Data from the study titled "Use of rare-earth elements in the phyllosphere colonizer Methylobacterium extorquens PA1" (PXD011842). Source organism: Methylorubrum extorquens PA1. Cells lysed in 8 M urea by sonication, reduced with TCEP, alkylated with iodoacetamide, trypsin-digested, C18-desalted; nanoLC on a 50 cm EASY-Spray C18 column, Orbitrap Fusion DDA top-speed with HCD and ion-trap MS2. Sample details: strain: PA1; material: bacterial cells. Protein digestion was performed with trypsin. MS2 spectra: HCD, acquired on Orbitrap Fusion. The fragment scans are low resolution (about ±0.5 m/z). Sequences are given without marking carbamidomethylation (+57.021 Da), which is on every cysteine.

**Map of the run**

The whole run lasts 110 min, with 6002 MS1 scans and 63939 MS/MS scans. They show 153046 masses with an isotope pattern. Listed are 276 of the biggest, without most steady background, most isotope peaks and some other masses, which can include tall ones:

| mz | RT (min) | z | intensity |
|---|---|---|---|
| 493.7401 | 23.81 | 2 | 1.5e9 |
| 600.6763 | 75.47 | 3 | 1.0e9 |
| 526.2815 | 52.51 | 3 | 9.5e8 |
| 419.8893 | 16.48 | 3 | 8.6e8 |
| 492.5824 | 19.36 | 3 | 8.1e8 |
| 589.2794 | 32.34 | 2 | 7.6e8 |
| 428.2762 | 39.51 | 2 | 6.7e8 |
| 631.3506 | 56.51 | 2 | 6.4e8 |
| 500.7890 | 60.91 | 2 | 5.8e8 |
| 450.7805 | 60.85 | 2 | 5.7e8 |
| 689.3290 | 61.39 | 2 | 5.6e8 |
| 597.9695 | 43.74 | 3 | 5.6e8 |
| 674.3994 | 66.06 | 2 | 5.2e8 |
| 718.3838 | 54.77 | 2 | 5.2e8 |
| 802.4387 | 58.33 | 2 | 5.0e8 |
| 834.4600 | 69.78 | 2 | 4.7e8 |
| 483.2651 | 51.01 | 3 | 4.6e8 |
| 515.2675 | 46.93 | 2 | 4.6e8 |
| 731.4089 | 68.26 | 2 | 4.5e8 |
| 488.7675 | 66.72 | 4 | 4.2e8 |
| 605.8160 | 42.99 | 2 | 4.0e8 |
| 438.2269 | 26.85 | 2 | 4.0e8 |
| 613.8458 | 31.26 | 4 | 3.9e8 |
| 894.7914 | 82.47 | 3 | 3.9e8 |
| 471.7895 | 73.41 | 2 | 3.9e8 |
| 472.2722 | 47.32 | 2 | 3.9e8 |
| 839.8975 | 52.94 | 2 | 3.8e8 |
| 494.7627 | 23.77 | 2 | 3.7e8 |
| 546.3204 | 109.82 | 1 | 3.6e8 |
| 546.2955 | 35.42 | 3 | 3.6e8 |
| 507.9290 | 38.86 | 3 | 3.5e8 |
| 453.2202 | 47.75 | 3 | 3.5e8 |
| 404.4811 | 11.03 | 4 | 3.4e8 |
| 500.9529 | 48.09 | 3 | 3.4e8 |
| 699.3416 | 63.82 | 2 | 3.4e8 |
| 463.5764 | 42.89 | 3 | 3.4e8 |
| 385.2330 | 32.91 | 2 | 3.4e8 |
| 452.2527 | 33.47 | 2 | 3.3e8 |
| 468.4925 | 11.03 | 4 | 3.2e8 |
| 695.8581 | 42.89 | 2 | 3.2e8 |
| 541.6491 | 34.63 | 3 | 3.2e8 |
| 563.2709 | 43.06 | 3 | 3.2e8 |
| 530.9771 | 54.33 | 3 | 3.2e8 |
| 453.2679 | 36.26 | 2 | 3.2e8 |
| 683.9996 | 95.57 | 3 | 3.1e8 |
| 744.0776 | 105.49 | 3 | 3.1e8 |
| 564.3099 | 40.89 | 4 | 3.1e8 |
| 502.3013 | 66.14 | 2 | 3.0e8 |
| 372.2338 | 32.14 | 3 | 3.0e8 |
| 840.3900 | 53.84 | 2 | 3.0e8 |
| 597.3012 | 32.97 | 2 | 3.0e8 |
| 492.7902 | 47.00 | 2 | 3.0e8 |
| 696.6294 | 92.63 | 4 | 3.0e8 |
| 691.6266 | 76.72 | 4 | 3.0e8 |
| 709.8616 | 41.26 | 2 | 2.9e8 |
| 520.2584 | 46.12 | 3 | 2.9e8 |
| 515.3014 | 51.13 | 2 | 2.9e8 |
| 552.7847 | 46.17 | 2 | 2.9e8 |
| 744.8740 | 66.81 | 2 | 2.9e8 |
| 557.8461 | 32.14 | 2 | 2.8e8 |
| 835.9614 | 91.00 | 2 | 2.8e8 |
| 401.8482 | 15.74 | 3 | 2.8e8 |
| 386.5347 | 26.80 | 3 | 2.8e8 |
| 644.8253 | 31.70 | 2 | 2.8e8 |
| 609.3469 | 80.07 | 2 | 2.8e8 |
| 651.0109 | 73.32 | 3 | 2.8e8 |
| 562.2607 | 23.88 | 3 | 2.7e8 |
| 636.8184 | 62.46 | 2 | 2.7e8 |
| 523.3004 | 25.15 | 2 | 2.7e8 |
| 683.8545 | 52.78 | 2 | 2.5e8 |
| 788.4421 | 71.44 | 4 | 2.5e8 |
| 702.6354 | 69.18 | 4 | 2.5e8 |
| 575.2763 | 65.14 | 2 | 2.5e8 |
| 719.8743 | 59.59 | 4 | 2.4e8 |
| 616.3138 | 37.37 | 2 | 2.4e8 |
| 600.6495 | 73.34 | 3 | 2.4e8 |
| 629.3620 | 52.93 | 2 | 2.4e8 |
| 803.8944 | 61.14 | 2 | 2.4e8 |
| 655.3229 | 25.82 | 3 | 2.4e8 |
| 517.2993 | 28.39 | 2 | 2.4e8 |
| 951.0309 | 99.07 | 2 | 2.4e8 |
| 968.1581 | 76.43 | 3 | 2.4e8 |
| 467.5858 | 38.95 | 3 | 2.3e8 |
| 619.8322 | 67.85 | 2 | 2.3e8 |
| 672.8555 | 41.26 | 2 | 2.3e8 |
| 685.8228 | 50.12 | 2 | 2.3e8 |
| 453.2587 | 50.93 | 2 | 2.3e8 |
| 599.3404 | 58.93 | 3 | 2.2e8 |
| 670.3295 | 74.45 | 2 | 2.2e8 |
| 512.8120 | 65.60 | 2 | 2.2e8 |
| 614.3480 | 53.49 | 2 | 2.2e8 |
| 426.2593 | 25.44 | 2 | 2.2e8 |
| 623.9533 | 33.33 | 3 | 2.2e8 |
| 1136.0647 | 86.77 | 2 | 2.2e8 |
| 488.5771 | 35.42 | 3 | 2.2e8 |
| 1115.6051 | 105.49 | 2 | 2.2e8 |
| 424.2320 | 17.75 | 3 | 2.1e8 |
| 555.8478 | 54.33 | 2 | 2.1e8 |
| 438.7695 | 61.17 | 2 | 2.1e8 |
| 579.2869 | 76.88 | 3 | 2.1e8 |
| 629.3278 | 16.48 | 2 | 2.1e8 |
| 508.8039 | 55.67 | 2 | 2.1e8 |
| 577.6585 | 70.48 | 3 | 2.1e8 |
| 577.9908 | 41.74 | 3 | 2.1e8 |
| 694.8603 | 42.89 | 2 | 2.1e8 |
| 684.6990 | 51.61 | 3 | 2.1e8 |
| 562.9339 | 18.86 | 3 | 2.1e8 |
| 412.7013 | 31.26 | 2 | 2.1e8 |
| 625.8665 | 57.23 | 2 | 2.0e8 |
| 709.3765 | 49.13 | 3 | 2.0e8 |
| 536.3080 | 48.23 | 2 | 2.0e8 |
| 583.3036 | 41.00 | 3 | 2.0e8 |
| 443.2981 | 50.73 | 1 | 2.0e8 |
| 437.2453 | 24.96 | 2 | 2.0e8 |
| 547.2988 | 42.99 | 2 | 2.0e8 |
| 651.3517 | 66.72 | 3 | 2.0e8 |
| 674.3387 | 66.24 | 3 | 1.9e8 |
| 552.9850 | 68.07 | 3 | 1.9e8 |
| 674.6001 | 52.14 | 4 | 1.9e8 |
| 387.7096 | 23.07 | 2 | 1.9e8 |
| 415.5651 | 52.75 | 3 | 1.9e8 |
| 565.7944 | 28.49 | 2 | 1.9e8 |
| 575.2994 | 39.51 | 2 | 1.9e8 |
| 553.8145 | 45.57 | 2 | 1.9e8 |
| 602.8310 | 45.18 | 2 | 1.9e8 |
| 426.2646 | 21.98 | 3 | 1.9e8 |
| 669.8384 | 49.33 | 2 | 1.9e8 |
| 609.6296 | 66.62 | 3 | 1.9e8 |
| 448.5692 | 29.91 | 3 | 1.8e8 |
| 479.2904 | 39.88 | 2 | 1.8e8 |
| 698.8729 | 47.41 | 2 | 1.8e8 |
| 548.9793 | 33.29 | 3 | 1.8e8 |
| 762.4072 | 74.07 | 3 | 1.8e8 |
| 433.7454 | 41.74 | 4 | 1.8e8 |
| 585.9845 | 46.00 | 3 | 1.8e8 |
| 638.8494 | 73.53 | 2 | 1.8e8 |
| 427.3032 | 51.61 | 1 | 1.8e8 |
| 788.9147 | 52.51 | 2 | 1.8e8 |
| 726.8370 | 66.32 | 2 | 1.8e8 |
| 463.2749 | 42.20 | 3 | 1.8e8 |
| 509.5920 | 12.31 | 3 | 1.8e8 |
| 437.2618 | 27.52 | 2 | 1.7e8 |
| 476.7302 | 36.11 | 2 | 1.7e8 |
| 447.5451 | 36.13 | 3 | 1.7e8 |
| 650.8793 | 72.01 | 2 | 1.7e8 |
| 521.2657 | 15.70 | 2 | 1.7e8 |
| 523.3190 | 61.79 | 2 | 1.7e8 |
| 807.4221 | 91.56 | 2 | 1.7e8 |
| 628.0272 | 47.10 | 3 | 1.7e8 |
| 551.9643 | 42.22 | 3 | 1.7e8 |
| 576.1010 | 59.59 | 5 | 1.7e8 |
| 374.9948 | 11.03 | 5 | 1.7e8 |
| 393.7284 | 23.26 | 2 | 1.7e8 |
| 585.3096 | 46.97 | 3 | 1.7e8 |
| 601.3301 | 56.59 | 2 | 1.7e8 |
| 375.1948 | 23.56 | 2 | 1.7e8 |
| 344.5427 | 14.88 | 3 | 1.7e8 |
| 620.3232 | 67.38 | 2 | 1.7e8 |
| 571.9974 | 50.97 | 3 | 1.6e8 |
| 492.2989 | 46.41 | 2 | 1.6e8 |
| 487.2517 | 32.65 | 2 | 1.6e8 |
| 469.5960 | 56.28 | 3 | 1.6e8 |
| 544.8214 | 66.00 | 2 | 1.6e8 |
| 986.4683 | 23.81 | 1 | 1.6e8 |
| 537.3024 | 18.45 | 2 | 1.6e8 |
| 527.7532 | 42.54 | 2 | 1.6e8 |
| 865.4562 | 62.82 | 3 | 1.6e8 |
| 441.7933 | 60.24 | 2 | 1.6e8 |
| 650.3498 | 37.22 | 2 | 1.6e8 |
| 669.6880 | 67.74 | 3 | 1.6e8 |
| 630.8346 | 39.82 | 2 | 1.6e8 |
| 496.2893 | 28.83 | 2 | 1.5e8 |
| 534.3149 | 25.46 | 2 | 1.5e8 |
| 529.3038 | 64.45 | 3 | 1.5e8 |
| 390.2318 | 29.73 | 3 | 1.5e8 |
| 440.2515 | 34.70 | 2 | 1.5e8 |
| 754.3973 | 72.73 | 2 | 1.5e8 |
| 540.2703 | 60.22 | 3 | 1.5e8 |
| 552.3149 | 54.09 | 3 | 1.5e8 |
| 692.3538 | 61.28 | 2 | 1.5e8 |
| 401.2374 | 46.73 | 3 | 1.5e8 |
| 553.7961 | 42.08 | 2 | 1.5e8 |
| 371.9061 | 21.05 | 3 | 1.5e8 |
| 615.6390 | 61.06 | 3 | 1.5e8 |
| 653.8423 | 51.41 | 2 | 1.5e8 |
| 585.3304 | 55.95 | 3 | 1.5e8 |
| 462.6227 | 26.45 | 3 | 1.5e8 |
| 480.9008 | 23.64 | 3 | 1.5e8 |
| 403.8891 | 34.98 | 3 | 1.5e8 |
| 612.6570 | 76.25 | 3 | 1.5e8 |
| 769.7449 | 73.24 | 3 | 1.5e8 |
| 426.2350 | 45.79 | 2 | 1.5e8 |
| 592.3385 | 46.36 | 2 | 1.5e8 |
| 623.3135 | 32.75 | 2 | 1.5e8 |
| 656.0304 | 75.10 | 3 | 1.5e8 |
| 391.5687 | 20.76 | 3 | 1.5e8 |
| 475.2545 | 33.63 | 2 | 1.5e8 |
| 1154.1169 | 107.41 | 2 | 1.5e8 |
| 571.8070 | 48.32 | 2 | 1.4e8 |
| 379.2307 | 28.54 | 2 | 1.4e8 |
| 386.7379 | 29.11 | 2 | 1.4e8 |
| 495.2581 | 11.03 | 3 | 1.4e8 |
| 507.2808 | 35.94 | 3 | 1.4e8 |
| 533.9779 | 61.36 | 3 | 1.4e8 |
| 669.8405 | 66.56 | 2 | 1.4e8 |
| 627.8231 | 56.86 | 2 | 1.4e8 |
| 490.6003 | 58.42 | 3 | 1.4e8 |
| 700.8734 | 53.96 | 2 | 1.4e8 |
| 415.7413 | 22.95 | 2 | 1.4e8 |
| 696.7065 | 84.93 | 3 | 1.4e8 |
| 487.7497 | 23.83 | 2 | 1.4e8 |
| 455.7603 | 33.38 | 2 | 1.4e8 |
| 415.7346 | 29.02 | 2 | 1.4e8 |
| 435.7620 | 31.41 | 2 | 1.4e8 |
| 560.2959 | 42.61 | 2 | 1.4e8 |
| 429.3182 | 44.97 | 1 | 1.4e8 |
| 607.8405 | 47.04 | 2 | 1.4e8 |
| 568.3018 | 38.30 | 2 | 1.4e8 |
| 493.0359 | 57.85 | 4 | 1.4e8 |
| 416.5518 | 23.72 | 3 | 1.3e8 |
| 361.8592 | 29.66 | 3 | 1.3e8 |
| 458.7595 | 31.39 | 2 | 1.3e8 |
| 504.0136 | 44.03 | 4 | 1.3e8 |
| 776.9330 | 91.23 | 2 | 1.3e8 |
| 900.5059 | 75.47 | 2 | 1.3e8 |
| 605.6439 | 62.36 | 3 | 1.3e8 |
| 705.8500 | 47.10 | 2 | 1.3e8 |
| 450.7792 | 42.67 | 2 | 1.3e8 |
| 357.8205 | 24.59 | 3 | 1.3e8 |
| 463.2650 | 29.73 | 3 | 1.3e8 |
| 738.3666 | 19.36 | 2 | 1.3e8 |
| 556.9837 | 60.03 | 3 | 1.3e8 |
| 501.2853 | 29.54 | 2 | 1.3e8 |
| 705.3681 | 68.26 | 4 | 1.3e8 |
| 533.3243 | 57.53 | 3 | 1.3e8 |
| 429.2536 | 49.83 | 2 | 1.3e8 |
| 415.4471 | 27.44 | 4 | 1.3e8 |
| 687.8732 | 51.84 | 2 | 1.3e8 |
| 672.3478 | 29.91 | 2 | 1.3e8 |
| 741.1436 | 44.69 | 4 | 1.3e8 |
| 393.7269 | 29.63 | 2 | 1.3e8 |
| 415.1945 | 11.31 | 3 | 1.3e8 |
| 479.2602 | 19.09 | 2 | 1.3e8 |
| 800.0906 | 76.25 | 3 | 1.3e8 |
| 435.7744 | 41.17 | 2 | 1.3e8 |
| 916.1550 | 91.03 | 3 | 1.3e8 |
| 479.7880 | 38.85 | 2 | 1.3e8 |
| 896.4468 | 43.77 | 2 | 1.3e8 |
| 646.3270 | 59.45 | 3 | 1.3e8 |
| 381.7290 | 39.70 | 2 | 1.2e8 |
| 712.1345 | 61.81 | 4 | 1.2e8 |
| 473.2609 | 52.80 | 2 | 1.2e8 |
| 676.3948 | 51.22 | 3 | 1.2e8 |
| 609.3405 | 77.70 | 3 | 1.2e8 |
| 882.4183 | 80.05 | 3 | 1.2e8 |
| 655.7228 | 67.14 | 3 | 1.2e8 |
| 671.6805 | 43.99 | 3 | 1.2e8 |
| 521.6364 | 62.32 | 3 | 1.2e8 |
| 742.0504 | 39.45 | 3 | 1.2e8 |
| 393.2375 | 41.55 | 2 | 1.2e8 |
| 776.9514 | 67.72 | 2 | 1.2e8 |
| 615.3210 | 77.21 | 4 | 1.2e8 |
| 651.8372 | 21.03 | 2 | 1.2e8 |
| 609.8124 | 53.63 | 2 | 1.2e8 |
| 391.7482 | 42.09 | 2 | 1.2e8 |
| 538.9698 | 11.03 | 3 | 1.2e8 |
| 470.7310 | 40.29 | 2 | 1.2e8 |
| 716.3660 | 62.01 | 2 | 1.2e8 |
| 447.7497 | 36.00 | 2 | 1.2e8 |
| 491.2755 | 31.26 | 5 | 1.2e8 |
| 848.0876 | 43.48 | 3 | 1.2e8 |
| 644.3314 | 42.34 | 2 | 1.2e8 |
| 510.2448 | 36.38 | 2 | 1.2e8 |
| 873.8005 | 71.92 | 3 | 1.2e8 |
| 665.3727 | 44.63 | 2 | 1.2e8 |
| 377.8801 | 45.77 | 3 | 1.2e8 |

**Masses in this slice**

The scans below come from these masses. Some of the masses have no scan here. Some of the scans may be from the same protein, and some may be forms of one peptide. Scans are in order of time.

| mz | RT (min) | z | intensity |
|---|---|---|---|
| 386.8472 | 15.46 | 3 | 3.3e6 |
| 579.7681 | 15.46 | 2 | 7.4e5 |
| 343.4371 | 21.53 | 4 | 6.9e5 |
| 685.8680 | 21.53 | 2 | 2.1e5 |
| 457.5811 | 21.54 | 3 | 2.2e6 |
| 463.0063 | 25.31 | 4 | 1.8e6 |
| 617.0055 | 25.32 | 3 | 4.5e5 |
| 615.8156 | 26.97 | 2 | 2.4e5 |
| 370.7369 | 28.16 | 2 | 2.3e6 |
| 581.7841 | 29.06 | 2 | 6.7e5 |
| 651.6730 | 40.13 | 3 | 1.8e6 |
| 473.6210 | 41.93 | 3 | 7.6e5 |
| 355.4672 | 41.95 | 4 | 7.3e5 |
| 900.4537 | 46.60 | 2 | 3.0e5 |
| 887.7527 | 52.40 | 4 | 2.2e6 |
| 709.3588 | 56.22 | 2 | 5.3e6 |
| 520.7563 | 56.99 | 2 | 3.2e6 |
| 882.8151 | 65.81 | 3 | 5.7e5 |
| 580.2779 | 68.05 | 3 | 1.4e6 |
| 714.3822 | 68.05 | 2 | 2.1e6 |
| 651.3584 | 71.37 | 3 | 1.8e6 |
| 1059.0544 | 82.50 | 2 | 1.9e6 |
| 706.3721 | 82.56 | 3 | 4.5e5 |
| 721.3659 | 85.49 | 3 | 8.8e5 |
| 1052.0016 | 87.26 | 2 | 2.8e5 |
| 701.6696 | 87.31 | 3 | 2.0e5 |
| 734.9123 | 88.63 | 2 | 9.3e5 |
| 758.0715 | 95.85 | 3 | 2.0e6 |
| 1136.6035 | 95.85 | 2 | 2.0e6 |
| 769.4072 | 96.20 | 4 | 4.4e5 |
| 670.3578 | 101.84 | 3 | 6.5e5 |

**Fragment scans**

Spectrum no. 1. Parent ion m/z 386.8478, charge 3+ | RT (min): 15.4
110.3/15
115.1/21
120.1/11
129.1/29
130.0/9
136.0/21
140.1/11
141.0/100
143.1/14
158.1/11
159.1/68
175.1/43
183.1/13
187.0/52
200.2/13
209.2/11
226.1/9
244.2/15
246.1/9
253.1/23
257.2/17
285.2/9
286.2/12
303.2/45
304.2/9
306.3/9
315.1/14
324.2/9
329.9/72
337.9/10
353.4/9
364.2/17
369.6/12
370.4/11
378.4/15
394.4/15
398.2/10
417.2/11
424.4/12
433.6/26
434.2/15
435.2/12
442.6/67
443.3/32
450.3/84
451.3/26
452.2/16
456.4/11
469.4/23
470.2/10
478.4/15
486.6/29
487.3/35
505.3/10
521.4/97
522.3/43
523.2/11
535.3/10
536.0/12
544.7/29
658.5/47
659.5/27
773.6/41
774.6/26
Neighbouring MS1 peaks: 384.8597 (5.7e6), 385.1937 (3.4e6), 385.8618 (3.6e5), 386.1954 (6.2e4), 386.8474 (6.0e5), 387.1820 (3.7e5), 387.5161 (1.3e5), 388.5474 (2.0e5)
Best match: ADAQDHAFGAR
Confidence in the match: confident
From: Class I SAM-dependent methyltransferase (KEC54_05910, A0AAX3WHR4, Methylorubrum extorquens)
Peak identities:
m/z 175.1: y1
m/z 246.1: y2
m/z 303.2: y3
m/z 450.3: y4
m/z 521.4: y5
m/z 658.5: y6
m/z 329.9: y6²⁺
m/z 773.6: y7
m/z 544.7: y10²⁺
m/z 187.0: b2
m/z 159.1: a2
m/z 110.3: immonium H
m/z 120.1: immonium F
m/z 522.3: y5 iso1
m/z 659.5: y6 iso1
m/z 774.6: y7 iso1

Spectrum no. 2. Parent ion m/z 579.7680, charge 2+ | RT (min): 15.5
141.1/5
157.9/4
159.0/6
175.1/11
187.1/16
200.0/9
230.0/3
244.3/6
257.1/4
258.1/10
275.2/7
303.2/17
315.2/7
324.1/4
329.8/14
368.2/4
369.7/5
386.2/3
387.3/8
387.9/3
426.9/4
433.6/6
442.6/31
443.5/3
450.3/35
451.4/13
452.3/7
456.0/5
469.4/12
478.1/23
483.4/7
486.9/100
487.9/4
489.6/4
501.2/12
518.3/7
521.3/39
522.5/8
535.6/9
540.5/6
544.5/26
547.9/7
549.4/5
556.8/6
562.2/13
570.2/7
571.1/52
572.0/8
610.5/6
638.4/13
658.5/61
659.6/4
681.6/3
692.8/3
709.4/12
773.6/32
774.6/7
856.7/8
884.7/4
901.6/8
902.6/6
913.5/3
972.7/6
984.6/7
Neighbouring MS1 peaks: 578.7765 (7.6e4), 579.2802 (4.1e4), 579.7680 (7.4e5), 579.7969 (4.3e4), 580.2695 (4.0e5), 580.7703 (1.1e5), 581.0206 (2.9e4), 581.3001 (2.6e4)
Same neutral mass as scan 1, in a different charge state and at about the same time. Shared peaks include that scan's y1, y3, y4, y5, y6, y6²⁺, y7 and y10²⁺.
Best match: ADAQDHAFGAR
Confidence in the match: confident
From: Class I SAM-dependent methyltransferase (KEC54_05910, A0AAX3WHR4, Methylorubrum extorquens)
Peak identities:
m/z 175.1: y1
m/z 303.2: y3
m/z 450.3: y4
m/z 521.3: y5
m/z 658.5: y6
m/z 329.8: y6²⁺
m/z 773.6: y7
m/z 387.3: y7²⁺
m/z 901.6: y8
m/z 486.9: y9²⁺
m/z 544.5: y10²⁺
m/z 187.1: b2
m/z 258.1: b3
m/z 386.2: b4
m/z 501.2: b5
m/z 638.4: b6
m/z 709.4: b7
m/z 913.5: b9
m/z 984.6: b10
m/z 535.6: y10-H2O²⁺
m/z 368.2: b4-H2O
m/z 483.4: b5-H2O
m/z 159.0: a2
m/z 230.0: a3
m/z 571.1: parent-H2O²⁺
m/z 451.4: y4 iso1
m/z 522.5: y5 iso1
m/z 659.6: y6 iso1
m/z 774.6: y7 iso1

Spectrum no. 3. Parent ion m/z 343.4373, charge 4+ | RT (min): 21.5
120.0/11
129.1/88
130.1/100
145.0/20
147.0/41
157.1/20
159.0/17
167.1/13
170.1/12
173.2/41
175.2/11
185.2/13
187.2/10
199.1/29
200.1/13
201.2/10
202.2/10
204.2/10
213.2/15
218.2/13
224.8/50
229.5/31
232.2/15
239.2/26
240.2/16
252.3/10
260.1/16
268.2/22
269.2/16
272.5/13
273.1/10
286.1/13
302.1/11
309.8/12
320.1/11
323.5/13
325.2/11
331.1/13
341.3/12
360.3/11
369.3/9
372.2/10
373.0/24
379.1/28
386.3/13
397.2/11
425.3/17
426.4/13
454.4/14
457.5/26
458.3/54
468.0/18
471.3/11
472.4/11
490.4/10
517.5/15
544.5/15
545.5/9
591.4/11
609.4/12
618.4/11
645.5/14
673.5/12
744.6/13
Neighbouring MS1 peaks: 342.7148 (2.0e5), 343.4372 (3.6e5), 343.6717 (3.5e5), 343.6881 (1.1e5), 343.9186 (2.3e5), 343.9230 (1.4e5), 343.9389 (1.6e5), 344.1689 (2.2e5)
Best match: EREPDVKDAALK
Confidence in the match: confident
From: Class I SAM-dependent methyltransferase (KEC54_05910, A0AAX3WHR4, Methylorubrum extorquens)
Peak identities:
m/z 147.0: y1
m/z 260.1: y2
m/z 331.1: y3
m/z 323.5: y6²⁺
m/z 373.0: y7²⁺
m/z 286.1: b2
m/z 129.1: y1-H2O

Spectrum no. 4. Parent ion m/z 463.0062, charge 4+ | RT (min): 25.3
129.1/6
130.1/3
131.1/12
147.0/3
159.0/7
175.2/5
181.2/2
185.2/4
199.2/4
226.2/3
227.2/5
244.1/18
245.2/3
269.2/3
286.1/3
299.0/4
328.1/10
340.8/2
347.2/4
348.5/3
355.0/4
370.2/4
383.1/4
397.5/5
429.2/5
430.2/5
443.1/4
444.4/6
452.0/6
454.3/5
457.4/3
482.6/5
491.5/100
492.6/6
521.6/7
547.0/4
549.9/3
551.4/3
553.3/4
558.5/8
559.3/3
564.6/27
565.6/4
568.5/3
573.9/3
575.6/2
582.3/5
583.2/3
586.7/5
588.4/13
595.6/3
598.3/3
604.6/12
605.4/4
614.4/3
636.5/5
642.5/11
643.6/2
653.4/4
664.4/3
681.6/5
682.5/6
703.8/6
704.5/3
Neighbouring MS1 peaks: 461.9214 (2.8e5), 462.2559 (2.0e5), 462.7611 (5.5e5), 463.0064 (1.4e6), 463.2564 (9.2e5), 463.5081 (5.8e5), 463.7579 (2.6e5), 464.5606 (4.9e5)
Best match: SAERPTPEPGRGQVLVR
Confidence in the match: confident
From: Alcohol dehydrogenase zinc-binding domain protein (Mchl_3470, B7KUR1, Methylorubrum extorquens)
Peak identities:
m/z 175.2: y1
m/z 244.1: y4²⁺
m/z 491.5: y9²⁺
m/z 328.1: y9³⁺
m/z 604.6: y11²⁺
m/z 564.6: y15³⁺
m/z 588.4: y16³⁺
m/z 444.4: b4
m/z 642.5: b6
m/z 558.5: y15-H2O³⁺
m/z 131.1: a2
m/z 643.6: b6 iso1

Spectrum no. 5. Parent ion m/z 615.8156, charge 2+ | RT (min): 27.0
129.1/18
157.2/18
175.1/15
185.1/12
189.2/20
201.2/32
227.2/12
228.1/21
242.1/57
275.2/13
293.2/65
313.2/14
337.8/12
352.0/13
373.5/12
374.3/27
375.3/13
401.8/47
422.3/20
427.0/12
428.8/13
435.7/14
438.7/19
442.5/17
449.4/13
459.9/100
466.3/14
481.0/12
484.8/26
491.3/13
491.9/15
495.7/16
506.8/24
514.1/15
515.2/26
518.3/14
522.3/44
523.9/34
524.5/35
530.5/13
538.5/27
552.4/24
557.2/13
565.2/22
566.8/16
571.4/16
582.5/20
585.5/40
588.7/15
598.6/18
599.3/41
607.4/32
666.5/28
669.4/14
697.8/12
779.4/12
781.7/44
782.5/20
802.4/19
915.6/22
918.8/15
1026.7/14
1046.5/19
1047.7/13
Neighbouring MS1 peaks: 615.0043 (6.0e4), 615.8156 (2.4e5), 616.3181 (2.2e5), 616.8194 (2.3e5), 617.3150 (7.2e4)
Best match: ALGAHDTINYR
Confidence in the match: confident
From: Alcohol dehydrogenase zinc-binding domain protein (Mchl_3470, B7KUR1, Methylorubrum extorquens)
Peak identities:
m/z 175.1: y1
m/z 781.7: y6
m/z 459.9: y7²⁺
m/z 1046.5: y9
m/z 523.9: y9²⁺
m/z 185.1: b2
m/z 242.1: b3
m/z 313.2: b4
m/z 779.4: b8
m/z 157.2: a2 or y1-H2O
m/z 565.2: y4 or b6
m/z 666.5: y5 or b7
m/z 782.5: y6 iso1

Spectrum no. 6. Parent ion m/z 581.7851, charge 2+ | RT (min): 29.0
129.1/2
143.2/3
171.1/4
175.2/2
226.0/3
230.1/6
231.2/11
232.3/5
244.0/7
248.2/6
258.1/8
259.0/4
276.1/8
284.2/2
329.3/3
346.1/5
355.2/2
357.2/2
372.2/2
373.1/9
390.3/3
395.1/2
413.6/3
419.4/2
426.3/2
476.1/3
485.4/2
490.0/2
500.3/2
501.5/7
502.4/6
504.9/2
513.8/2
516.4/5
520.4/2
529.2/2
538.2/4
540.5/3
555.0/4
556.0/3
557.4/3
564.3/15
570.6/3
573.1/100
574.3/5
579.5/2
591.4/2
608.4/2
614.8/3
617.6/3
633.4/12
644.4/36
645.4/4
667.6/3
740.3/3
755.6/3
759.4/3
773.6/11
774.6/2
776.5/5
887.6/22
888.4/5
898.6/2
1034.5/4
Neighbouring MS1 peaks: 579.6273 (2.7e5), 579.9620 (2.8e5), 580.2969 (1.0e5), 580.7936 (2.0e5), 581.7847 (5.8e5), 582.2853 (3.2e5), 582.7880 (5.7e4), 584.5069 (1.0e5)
Best match: QFNEAGGLNGR
Confidence in the match: confident
From: ABC transporter substrate-binding protein (KEC54_07240, A0A2N9AVN4, Methylorubrum extorquens)
Peak identities:
m/z 175.2: y1
m/z 346.1: y3
m/z 516.4: y5
m/z 644.4: y7
m/z 773.6: y8
m/z 887.6: y9
m/z 1034.5: y10
m/z 276.1: b2
m/z 390.3: b3
m/z 329.3: y3-NH3
m/z 755.6: y8-H2O
m/z 258.1: b2-H2O
m/z 372.2: b3-H2O
m/z 373.1: b3-NH3
m/z 248.2: a2
m/z 573.1: parent-H2O²⁺
m/z 645.4: y7 iso1
m/z 774.6: y8 iso1

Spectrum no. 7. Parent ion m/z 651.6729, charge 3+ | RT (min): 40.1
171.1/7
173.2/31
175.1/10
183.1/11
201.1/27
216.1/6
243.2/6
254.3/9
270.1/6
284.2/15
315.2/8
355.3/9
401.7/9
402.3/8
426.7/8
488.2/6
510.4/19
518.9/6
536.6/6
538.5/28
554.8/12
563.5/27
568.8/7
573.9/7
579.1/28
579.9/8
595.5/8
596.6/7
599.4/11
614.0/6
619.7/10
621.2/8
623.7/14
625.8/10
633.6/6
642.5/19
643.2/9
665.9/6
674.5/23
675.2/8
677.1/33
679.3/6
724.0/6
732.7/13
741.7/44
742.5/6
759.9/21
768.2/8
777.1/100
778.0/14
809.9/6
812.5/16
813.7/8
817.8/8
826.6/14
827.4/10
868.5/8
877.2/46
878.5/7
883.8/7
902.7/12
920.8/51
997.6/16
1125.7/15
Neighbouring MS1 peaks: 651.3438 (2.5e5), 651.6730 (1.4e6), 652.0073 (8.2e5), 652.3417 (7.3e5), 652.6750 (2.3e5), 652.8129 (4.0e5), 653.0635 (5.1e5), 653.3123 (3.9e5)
Best match: ISTVAENIQNASTTGYKR
Confidence in the match: confident
From: Flagellar hook protein FlgE (BK022_25045, A0A1S1P043, Methylorubrum extorquens)
Peak identities:
m/z 175.1: y1
m/z 812.5: y7
m/z 997.6: y9
m/z 1125.7: y10
m/z 563.5: y10²⁺
m/z 677.1: y12²⁺
m/z 741.7: y13²⁺
m/z 777.1: y14²⁺
m/z 877.2: y16²⁺
m/z 920.8: y17²⁺
m/z 201.1: b2
m/z 732.7: y13-H2O²⁺
m/z 768.2: y14-H2O²⁺
m/z 284.2: b3-H2O
m/z 173.2: a2
m/z 813.7: y7 iso1

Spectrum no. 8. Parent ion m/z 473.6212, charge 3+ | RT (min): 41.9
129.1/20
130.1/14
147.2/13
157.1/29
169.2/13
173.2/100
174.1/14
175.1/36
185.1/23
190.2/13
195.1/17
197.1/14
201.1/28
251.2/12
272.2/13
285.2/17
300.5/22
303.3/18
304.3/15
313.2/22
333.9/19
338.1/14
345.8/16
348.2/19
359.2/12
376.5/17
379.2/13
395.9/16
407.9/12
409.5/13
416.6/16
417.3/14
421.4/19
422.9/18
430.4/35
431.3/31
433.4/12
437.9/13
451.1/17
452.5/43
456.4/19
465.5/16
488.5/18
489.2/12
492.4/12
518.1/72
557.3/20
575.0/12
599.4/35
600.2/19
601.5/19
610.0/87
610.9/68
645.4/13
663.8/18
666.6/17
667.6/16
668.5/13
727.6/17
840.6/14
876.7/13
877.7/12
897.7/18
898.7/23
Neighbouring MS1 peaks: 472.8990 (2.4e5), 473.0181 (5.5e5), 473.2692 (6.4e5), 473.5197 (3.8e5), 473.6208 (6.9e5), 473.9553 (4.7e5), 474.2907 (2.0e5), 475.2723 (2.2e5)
Best match: SIALHGIKPVIDR
Confidence in the match: confident
From: Alcohol dehydrogenase zinc-binding domain protein (Mchl_3470, B7KUR1, Methylorubrum extorquens)
Peak identities:
m/z 175.1: y1
m/z 599.4: y5
m/z 727.6: y6
m/z 840.6: y7
m/z 518.1: y9²⁺
m/z 610.0: y11²⁺
m/z 666.6: y12²⁺
m/z 201.1: b2
m/z 157.1: y1-H2O
m/z 173.2: a2
m/z 272.2: b3 or y2-H2O

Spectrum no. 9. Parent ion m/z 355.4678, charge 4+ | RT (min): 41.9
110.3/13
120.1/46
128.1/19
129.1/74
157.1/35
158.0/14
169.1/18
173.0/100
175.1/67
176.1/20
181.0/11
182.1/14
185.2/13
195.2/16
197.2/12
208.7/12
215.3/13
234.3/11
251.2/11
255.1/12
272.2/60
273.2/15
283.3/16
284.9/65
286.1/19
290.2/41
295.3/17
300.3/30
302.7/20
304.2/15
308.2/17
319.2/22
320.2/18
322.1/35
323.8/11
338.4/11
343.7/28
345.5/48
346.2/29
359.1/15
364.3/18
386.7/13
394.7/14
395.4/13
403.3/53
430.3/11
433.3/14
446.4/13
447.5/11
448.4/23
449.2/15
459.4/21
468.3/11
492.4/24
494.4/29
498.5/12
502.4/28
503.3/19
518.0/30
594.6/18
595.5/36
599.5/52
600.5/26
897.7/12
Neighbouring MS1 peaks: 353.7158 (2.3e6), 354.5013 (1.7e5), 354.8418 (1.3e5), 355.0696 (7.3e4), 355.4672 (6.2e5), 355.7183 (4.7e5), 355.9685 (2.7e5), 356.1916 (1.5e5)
Same neutral mass as scan 8, at another charge and at about the same time. Shared peaks include that scan's y1, y5 and y9²⁺.
Best match: SIALHGIKPVIDR
Confidence in the match: confident
From: Alcohol dehydrogenase zinc-binding domain protein (Mchl_3470, B7KUR1, Methylorubrum extorquens)
Peak identities:
m/z 175.1: y1
m/z 290.2: y2
m/z 403.3: y3
m/z 502.4: y4
m/z 599.5: y5
m/z 364.3: y6²⁺
m/z 897.7: y8
m/z 518.0: y9²⁺
m/z 272.2: b3
m/z 459.4: b9²⁺
m/z 173.0: a2
m/z 494.4: a5
m/z 300.3: y5²⁺ or y8³⁺
m/z 600.5: y5 iso1

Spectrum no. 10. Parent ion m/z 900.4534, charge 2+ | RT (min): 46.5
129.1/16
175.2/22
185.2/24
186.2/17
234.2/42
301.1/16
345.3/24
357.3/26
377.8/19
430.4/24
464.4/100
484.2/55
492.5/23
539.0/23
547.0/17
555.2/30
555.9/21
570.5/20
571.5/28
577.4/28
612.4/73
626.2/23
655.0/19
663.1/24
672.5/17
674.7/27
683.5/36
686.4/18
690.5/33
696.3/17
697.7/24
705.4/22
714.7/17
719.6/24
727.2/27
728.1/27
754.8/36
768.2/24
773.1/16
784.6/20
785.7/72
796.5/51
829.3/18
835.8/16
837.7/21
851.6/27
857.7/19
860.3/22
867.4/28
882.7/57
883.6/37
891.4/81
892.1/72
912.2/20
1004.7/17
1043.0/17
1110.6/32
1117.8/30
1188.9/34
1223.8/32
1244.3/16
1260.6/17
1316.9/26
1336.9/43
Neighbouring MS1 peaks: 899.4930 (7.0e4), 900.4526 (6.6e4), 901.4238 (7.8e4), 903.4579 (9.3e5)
Best match: ACDHQAIQSVLITESK
Confidence in the match: confident
From: ABC transporter substrate-binding protein (KEC54_07240, A0A2N9AVN4, Methylorubrum extorquens)
Peak identities:
m/z 234.2: y2
m/z 464.4: y4
m/z 577.4: y5
m/z 690.5: y6
m/z 1004.7: y9
m/z 1117.8: y10
m/z 1188.9: y11
m/z 1316.9: y12
m/z 484.2: b4
m/z 612.4: b5
m/z 683.5: b6
m/z 796.5: b7
m/z 1110.6: b10
m/z 555.9: b10²⁺
m/z 1223.8: b11
m/z 1336.9: b12
m/z 719.6: b13²⁺
m/z 129.1: y1-H2O
m/z 345.3: y3-H2O
m/z 672.5: y6-H2O
m/z 891.4: parent-H2O²⁺

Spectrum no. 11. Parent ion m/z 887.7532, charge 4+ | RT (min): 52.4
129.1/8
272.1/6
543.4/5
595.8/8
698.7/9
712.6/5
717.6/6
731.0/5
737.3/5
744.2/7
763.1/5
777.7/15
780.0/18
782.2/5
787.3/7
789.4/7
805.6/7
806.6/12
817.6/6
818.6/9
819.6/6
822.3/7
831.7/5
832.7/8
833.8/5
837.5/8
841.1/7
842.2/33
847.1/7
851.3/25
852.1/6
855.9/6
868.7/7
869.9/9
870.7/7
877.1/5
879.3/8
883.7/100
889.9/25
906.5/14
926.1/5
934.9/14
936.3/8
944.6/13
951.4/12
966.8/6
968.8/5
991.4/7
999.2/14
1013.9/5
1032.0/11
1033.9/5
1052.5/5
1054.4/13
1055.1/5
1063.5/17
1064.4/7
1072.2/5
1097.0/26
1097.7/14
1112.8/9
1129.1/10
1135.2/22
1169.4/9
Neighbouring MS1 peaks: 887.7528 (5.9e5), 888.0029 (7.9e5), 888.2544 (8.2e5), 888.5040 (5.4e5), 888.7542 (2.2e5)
Best match: no peptide assigned

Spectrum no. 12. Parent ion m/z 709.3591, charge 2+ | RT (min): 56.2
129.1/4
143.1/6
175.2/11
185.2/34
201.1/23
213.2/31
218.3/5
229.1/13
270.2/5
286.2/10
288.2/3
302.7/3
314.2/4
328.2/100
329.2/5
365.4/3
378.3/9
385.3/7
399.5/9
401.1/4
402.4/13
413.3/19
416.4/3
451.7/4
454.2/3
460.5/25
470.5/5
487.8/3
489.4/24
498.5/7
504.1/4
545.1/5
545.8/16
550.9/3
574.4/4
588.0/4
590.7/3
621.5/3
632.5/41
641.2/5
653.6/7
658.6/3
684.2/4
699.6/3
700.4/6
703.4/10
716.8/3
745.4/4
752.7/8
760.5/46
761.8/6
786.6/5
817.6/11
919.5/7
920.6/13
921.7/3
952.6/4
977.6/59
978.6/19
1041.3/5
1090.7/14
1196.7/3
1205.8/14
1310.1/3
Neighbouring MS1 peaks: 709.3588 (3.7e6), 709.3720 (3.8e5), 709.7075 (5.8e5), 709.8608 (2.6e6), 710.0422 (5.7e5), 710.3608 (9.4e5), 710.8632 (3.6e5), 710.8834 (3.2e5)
Best match: VLDIGCGAGDTALR
Confidence in the match: confident
From: Class I SAM-dependent methyltransferase (KEC54_05910, A0AAX3WHR4, Methylorubrum extorquens)
Peak identities:
m/z 175.2: y1
m/z 288.2: y2
m/z 460.5: y4
m/z 632.5: y6
m/z 703.4: y7
m/z 760.5: y8
m/z 920.6: y9
m/z 977.6: y10
m/z 489.4: y10²⁺
m/z 1090.7: y11
m/z 545.8: y11²⁺
m/z 1205.8: y12
m/z 213.2: b2
m/z 328.2: b3
m/z 498.5: b5
m/z 658.6: b6
m/z 786.6: b8
m/z 185.2: a2
m/z 413.3: a4
m/z 470.5: a5
m/z 700.4: parent-H2O²⁺
m/z 921.7: y9 iso1
m/z 978.6: y10 iso1

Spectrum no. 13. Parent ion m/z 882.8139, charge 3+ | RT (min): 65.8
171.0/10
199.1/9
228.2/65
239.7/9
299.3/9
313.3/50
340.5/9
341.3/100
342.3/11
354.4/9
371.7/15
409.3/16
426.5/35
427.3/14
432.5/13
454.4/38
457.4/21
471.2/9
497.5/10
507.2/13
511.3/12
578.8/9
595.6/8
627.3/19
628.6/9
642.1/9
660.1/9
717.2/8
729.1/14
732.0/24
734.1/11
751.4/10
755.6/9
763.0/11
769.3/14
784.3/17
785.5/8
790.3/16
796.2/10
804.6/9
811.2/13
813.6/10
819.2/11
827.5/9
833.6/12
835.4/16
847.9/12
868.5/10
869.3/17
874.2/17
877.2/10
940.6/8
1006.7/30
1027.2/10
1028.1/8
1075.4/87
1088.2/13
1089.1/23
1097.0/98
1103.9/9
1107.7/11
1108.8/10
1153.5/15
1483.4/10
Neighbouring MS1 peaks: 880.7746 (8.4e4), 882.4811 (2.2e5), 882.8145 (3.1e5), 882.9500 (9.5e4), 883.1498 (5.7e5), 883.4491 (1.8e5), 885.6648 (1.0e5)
Best match: unassigned

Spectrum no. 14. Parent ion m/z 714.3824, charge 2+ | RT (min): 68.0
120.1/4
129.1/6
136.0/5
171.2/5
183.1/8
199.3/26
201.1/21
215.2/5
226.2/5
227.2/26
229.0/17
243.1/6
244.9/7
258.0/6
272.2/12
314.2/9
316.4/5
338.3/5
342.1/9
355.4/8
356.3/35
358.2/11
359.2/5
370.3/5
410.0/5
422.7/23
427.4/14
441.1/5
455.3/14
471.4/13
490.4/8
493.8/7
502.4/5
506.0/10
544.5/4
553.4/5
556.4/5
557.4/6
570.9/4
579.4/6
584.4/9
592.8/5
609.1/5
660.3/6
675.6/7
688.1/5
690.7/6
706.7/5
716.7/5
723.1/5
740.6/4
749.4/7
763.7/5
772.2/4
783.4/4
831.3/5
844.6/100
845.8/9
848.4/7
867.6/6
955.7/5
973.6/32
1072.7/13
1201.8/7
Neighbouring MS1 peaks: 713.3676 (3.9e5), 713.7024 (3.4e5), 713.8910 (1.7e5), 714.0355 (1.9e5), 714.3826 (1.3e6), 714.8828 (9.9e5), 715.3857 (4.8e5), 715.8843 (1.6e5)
Best match: ILEVEPGAEAMLR
Confidence in the match: confident
From: ABC transporter substrate-binding protein (KEC54_07240, A0A2N9AVN4, Methylorubrum extorquens)
Peak identities:
m/z 490.4: y4
m/z 844.6: y8
m/z 422.7: y8²⁺
m/z 973.6: y9
m/z 1072.7: y10
m/z 1201.8: y11
m/z 227.2: b2
m/z 356.3: b3
m/z 455.3: b4
m/z 584.4: b5
m/z 338.3: b3-H2O
m/z 199.3: a2
m/z 427.4: a4
m/z 556.4: a5
m/z 845.8: y8 iso1

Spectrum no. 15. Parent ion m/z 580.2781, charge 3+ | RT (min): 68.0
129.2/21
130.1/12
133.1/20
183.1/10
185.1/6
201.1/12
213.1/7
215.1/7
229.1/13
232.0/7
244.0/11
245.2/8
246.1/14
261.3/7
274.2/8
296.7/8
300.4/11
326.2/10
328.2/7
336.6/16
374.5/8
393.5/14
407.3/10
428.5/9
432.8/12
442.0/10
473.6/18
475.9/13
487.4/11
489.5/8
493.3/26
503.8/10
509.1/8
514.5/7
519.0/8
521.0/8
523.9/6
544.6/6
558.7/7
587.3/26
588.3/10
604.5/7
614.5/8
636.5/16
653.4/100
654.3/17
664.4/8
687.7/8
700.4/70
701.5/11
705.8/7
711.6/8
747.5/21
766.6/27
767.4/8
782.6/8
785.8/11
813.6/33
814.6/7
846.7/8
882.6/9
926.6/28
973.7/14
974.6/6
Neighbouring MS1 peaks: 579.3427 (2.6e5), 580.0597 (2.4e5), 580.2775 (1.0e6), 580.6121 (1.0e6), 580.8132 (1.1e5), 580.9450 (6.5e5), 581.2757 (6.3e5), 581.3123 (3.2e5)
Best match: SMRPDILCICNFGR
Confidence in the match: confident
From: ABC transporter substrate-binding protein (KEC54_07240, A0A2N9AVN4, Methylorubrum extorquens)
Peak identities:
m/z 493.3: y4
m/z 653.4: y5
m/z 766.6: y6
m/z 926.6: y7
m/z 587.3: b5
m/z 700.4: b6
m/z 813.6: b7
m/z 407.3: b7²⁺
m/z 973.7: b8
m/z 487.4: b8²⁺
m/z 201.1: b2-H2O
m/z 588.3: b5 iso1
m/z 654.3: y5 iso1
m/z 701.5: b6 iso1
m/z 767.4: y6 iso1
m/z 814.6: b7 iso1
m/z 974.6: b8 iso1

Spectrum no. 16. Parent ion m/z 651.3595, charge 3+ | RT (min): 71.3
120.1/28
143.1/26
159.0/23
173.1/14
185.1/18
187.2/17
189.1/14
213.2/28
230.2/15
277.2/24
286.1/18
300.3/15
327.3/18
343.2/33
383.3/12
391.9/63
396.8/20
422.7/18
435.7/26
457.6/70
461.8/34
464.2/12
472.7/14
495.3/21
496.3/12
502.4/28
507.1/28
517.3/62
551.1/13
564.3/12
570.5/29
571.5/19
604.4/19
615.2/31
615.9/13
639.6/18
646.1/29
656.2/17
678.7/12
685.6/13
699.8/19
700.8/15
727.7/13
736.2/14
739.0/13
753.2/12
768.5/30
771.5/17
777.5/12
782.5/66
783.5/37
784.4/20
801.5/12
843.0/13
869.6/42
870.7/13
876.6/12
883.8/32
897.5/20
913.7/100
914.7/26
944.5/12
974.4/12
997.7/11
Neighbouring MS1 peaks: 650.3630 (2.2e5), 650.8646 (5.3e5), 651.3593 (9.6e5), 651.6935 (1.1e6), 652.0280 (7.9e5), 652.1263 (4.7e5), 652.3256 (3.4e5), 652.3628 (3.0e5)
Best match: AAFKVPLADVASPDNLAPR
Confidence in the match: confident
From: Flagellar hook protein FlgE (BK022_25045, A0A1S1P043, Methylorubrum extorquens)
Peak identities:
m/z 343.2: y3
m/z 570.5: y5
m/z 685.6: y6
m/z 782.5: y7
m/z 391.9: y7²⁺
m/z 869.6: y8
m/z 143.1: b2
m/z 517.3: b5
m/z 727.7: b7
m/z 913.7: b9
m/z 457.6: b9²⁺
m/z 507.1: b10²⁺
m/z 604.4: y17³⁺ or y12-H2O²⁺
m/z 120.1: immonium F
m/z 783.5: y7 iso1
m/z 870.7: y8 iso1
m/z 914.7: b9 iso1

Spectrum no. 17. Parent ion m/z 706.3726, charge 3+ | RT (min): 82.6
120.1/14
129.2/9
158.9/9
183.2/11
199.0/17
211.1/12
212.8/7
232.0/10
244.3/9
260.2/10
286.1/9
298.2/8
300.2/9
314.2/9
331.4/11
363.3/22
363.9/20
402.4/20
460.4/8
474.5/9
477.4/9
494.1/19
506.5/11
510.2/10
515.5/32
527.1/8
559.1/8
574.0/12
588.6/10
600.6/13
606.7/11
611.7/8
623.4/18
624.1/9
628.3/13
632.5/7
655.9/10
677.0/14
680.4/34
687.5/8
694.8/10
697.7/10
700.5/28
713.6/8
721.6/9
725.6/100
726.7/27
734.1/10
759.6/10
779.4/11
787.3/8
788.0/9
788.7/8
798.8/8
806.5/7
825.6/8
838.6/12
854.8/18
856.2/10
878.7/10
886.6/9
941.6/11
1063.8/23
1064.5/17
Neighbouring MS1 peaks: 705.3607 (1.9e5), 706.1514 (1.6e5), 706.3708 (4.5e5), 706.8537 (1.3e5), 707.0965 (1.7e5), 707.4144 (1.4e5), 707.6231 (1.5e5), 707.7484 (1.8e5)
Best match: [-17.0265]-QVGSGGHVTAADLSEPLLAVGR
Confidence in the match: confident
From: Class I SAM-dependent methyltransferase (KEC54_05910, A0AAX3WHR4, Methylorubrum extorquens)
Peak identities:
m/z 331.4: y3
m/z 402.4: y4
m/z 515.5: y5
m/z 725.6: y7
m/z 363.3: y7²⁺
m/z 854.8: y8
m/z 941.6: y9
m/z 211.1: b2
m/z 806.5: b9
m/z 1063.8: b12
m/z 632.5: b14²⁺
m/z 687.5: b8-H2O
m/z 183.2: a2
m/z 700.5: parent-H2O³⁺
m/z 726.7: y7 iso1

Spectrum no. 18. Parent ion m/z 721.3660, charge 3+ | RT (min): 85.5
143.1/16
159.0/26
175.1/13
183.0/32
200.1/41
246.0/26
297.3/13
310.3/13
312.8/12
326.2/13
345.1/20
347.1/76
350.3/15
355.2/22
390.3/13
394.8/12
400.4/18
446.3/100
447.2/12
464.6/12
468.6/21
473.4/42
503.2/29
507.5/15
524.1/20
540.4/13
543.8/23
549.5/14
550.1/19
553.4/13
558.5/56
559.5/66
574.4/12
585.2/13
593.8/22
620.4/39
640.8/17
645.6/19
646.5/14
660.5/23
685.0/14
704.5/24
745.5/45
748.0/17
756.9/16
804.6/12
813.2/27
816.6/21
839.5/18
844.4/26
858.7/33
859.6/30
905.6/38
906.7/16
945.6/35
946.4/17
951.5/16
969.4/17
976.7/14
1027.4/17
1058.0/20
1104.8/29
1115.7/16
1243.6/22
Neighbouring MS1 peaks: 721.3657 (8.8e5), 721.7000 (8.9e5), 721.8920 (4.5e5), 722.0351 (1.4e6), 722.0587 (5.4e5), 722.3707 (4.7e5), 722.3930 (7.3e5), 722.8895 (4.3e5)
Best match: DRFGSGPVELGAACWLVTAR
Confidence in the match: confident
From: Class I SAM-dependent methyltransferase (KEC54_05910, A0AAX3WHR4, Methylorubrum extorquens)
Peak identities:
m/z 175.1: y1
m/z 246.0: y2
m/z 347.1: y3
m/z 446.3: y4
m/z 559.5: y5
m/z 745.5: y6
m/z 905.6: y7
m/z 976.7: y8
m/z 1104.8: y10
m/z 844.4: y16²⁺
m/z 620.4: b6
m/z 816.6: b8
m/z 945.6: b9
m/z 473.4: b9²⁺
m/z 1115.7: b11
m/z 558.5: b11²⁺
m/z 593.8: b12²⁺
m/z 858.7: b16²⁺
m/z 549.5: b11-H2O²⁺
m/z 159.0: immonium W
m/z 447.2: y4 iso1
m/z 906.7: y7 iso1
m/z 946.4: b9 iso1

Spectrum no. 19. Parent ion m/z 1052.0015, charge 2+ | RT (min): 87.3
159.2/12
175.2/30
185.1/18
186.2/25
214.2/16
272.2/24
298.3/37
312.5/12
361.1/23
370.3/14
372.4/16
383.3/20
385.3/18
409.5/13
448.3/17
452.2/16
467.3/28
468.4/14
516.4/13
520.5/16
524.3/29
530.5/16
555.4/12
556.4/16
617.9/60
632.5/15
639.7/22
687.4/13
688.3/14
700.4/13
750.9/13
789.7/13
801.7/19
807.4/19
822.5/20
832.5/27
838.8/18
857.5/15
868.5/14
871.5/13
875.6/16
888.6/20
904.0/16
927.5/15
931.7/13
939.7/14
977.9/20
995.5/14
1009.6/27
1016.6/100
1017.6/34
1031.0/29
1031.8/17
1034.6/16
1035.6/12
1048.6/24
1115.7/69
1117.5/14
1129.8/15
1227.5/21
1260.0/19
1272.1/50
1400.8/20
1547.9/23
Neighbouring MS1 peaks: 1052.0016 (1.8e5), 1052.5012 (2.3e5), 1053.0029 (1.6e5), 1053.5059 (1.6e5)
Best match: LAGGADAFEGVVGASNYYWR
Confidence in the match: confident
From: ABC transporter substrate-binding protein (KEC54_07240, A0A2N9AVN4, Methylorubrum extorquens)
Peak identities:
m/z 175.2: y1
m/z 361.1: y2
m/z 524.3: y3
m/z 687.4: y4
m/z 801.7: y5
m/z 888.6: y6
m/z 1016.6: y8
m/z 1115.7: y9
m/z 1272.1: y11
m/z 1400.8: y12
m/z 1547.9: y13
m/z 931.7: y17²⁺
m/z 995.5: y19²⁺
m/z 185.1: b2
m/z 370.3: b5
m/z 556.4: b7
m/z 832.5: b9
m/z 467.3: b6-H2O
m/z 214.2: a3
m/z 871.5: b10-H2O or y6-NH3
m/z 159.2: immonium W
m/z 1017.6: y8 iso1

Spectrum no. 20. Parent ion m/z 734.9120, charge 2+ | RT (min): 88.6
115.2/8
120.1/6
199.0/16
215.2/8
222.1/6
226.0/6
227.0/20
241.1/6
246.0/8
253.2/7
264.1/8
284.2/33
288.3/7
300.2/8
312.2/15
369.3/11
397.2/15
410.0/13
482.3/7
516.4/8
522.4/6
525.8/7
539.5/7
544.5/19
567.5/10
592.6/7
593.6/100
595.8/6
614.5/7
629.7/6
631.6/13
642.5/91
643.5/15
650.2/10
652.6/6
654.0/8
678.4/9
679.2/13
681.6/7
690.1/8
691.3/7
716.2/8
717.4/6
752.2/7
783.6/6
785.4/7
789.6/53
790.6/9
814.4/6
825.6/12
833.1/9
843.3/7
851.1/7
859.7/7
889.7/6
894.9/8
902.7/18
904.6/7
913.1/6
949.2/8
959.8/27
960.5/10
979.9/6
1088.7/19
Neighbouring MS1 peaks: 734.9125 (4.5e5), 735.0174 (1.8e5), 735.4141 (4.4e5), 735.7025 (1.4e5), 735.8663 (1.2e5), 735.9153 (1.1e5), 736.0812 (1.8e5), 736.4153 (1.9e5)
Best match: LGLPEGLFPAGEIR
Confidence in the match: confident
From: Creatininase family protein (KEC54_12135, A0AAX3WMU4, Methylorubrum extorquens)
Peak identities:
m/z 288.3: y2
m/z 642.5: y6
m/z 789.6: y7
m/z 902.7: y8
m/z 959.8: y9
m/z 1088.7: y10
m/z 593.6: y11²⁺
m/z 650.2: y12²⁺
m/z 678.4: y13²⁺
m/z 284.2: b3
m/z 567.5: b6
m/z 539.5: a6
m/z 652.6: a7
m/z 120.1: immonium F
m/z 643.5: y6 iso1
m/z 790.6: y7 iso1

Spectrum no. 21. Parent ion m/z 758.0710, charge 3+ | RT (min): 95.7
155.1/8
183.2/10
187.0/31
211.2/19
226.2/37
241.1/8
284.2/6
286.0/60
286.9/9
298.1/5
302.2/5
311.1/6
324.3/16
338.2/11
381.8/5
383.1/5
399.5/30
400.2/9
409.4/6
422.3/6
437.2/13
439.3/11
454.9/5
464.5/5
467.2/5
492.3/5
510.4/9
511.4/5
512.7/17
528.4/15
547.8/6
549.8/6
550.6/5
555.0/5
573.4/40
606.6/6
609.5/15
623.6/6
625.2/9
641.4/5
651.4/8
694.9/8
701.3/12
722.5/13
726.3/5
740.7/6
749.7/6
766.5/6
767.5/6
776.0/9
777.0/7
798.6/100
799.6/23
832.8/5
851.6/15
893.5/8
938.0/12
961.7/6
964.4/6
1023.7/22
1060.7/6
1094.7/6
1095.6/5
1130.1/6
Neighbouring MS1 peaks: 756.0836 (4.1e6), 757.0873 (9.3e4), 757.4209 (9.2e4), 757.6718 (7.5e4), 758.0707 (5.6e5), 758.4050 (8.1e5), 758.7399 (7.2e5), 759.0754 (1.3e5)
Best match: DAVLPILPETEAPQPGAPGPFR
Confidence in the match: fairly confident
From: a variant or close relative of Class I SAM-dependent methyltransferase (KEC54_05910, A0AAX3WHR4, Methylorubrum extorquens)
Peak identities:
m/z 573.4: y5
m/z 701.3: y7
m/z 798.6: y8
m/z 1023.7: y10
m/z 512.7: y10²⁺
m/z 1094.7: y11
m/z 547.8: y11²⁺
m/z 776.0: y15²⁺
m/z 832.8: y16²⁺
m/z 938.0: y18²⁺
m/z 187.0: b2
m/z 286.0: b3
m/z 399.5: b4
m/z 609.5: b6
m/z 722.5: b7
m/z 799.6: y8 iso1

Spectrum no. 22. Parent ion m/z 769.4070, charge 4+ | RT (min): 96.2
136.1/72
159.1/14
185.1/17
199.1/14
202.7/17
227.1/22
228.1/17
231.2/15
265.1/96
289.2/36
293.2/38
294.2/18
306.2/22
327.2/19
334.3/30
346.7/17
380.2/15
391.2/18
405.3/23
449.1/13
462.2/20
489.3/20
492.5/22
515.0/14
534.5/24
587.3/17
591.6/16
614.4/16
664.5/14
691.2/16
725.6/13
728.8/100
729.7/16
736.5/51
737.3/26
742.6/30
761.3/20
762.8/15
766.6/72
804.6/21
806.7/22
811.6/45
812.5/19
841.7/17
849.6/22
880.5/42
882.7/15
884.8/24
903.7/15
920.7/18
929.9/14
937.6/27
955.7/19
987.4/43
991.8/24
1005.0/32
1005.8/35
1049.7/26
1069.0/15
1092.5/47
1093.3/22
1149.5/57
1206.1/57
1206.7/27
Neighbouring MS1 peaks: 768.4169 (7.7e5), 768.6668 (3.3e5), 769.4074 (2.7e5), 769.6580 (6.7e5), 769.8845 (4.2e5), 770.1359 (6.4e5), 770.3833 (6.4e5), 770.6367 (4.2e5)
Best match: unknown

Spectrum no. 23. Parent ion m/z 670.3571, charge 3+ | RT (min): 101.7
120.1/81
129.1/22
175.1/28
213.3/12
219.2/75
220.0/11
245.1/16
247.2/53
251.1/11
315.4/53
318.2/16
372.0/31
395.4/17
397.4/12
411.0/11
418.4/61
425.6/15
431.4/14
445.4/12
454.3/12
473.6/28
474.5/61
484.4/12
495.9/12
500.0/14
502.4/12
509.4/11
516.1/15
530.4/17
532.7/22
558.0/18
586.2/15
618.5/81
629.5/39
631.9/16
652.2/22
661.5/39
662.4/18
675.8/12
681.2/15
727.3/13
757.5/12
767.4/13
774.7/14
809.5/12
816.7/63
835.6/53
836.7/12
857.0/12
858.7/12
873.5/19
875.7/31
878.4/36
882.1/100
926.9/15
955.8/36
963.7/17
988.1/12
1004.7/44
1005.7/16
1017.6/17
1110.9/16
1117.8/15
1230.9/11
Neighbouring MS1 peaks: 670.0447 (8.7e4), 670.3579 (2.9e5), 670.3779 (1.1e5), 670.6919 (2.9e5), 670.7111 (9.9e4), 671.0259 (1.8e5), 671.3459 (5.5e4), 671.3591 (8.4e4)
Best match: VFMTGNELLETLMNLKR
Confidence in the match: confident
From: Flagellar hook protein FlgE (BK022_25045, A0A1S1P043, Methylorubrum extorquens)
Peak identities:
m/z 175.1: y1
m/z 530.4: y4
m/z 661.5: y5
m/z 774.7: y6
m/z 875.7: y7
m/z 1004.7: y8
m/z 1117.8: y9
m/z 1230.9: y10
m/z 454.3: y11³⁺
m/z 816.7: y14²⁺
m/z 882.1: y15²⁺
m/z 955.8: y16²⁺
m/z 247.2: b2
m/z 618.5: b11²⁺
m/z 219.2: a2
m/z 120.1: immonium F
m/z 662.4: y5 iso1

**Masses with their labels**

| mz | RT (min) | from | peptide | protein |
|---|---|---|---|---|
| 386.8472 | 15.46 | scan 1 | ADAQDHAFGAR | Class I SAM-dependent methyltransferase (A0AAX3WHR4) |
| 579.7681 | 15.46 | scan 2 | ADAQDHAFGAR | Class I SAM-dependent methyltransferase (A0AAX3WHR4) |
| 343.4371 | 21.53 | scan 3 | EREPDVKDAALK | Class I SAM-dependent methyltransferase (A0AAX3WHR4) |
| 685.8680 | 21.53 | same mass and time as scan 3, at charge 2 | EREPDVKDAALK | Class I SAM-dependent methyltransferase (A0AAX3WHR4) |
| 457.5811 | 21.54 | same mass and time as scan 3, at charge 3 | EREPDVKDAALK | Class I SAM-dependent methyltransferase (A0AAX3WHR4) |
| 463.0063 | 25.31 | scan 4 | SAERPTPEPGRGQVLVR | Alcohol dehydrogenase zinc-binding domain protein (B7KUR1) |
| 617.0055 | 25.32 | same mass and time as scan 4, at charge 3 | SAERPTPEPGRGQVLVR | Alcohol dehydrogenase zinc-binding domain protein (B7KUR1) |
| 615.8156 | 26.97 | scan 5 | ALGAHDTINYR | Alcohol dehydrogenase zinc-binding domain protein (B7KUR1) |
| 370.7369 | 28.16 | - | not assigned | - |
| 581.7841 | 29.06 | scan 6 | QFNEAGGLNGR | ABC transporter substrate-binding protein (A0A2N9AVN4) |
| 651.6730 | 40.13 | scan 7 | ISTVAENIQNASTTGYKR | Flagellar hook protein FlgE (A0A1S1P043) |
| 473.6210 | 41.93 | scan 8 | SIALHGIKPVIDR | Alcohol dehydrogenase zinc-binding domain protein (B7KUR1) |
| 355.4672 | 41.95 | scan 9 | SIALHGIKPVIDR | Alcohol dehydrogenase zinc-binding domain protein (B7KUR1) |
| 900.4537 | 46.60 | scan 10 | ACDHQAIQSVLITESK | ABC transporter substrate-binding protein (A0A2N9AVN4) |
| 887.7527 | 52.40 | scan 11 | not assigned | - |
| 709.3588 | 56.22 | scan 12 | VLDIGCGAGDTALR | Class I SAM-dependent methyltransferase (A0AAX3WHR4) |
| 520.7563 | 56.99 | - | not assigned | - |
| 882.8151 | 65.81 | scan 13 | not assigned | - |
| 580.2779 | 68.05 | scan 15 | SMRPDILCICNFGR | ABC transporter substrate-binding protein (A0A2N9AVN4) |
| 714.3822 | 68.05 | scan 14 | ILEVEPGAEAMLR | ABC transporter substrate-binding protein (A0A2N9AVN4) |
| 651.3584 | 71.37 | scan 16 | AAFKVPLADVASPDNLAPR | Flagellar hook protein FlgE (A0A1S1P043) |
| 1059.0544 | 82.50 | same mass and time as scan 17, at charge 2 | [-17.0265]-QVGSGGHVTAADLSEPLLAVGR | Class I SAM-dependent methyltransferase (A0AAX3WHR4) |
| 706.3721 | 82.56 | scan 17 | [-17.0265]-QVGSGGHVTAADLSEPLLAVGR | Class I SAM-dependent methyltransferase (A0AAX3WHR4) |
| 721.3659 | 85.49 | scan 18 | DRFGSGPVELGAACWLVTAR | Class I SAM-dependent methyltransferase (A0AAX3WHR4) |
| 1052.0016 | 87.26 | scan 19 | LAGGADAFEGVVGASNYYWR | ABC transporter substrate-binding protein (A0A2N9AVN4) |
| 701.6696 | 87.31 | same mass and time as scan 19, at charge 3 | LAGGADAFEGVVGASNYYWR | ABC transporter substrate-binding protein (A0A2N9AVN4) |
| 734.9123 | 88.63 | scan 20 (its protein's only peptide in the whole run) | LGLPEGLFPAGEIR | Creatininase family protein (A0AAX3WMU4) (rests on one peptide) |
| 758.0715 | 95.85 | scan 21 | DAVLPILPETEAPQPGAPGPFR | a variant or close relative of Class I SAM-dependent methyltransferase (A0AAX3WHR4) |
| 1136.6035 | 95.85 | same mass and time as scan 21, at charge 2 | DAVLPILPETEAPQPGAPGPFR | a variant or close relative of Class I SAM-dependent methyltransferase (A0AAX3WHR4) |
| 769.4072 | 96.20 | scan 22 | not assigned | - |
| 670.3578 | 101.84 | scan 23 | VFMTGNELLETLMNLKR | Flagellar hook protein FlgE (A0A1S1P043) |

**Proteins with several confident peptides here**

- Scans 1, 2, 3, 12, 17, 18 and 21: 6 peptides of Class I SAM-dependent methyltransferase (KEC54_05910, A0AAX3WHR4, Methylorubrum extorquens) or of its close relatives.
- Scans 4, 5, 8 and 9: 3 peptides of Alcohol dehydrogenase zinc-binding domain protein (Mchl_3470, B7KUR1, Methylorubrum extorquens). These scans cover residues 17-33, 203-213 and 297-309 of its 337 residues.
- Scans 6, 10, 14, 15 and 19: 5 peptides of ABC transporter substrate-binding protein (KEC54_07240, A0A2N9AVN4, Methylorubrum extorquens). These scans cover residues 70-80, 229-242, 273-292, 365-380 and 394-406 of its 415 residues.
- Scans 7, 16 and 23: 3 peptides of Flagellar hook protein FlgE (BK022_25045, A0A1S1P043, Methylorubrum extorquens). These scans cover residues 21-38, 310-328 and 387-403 of its 403 residues.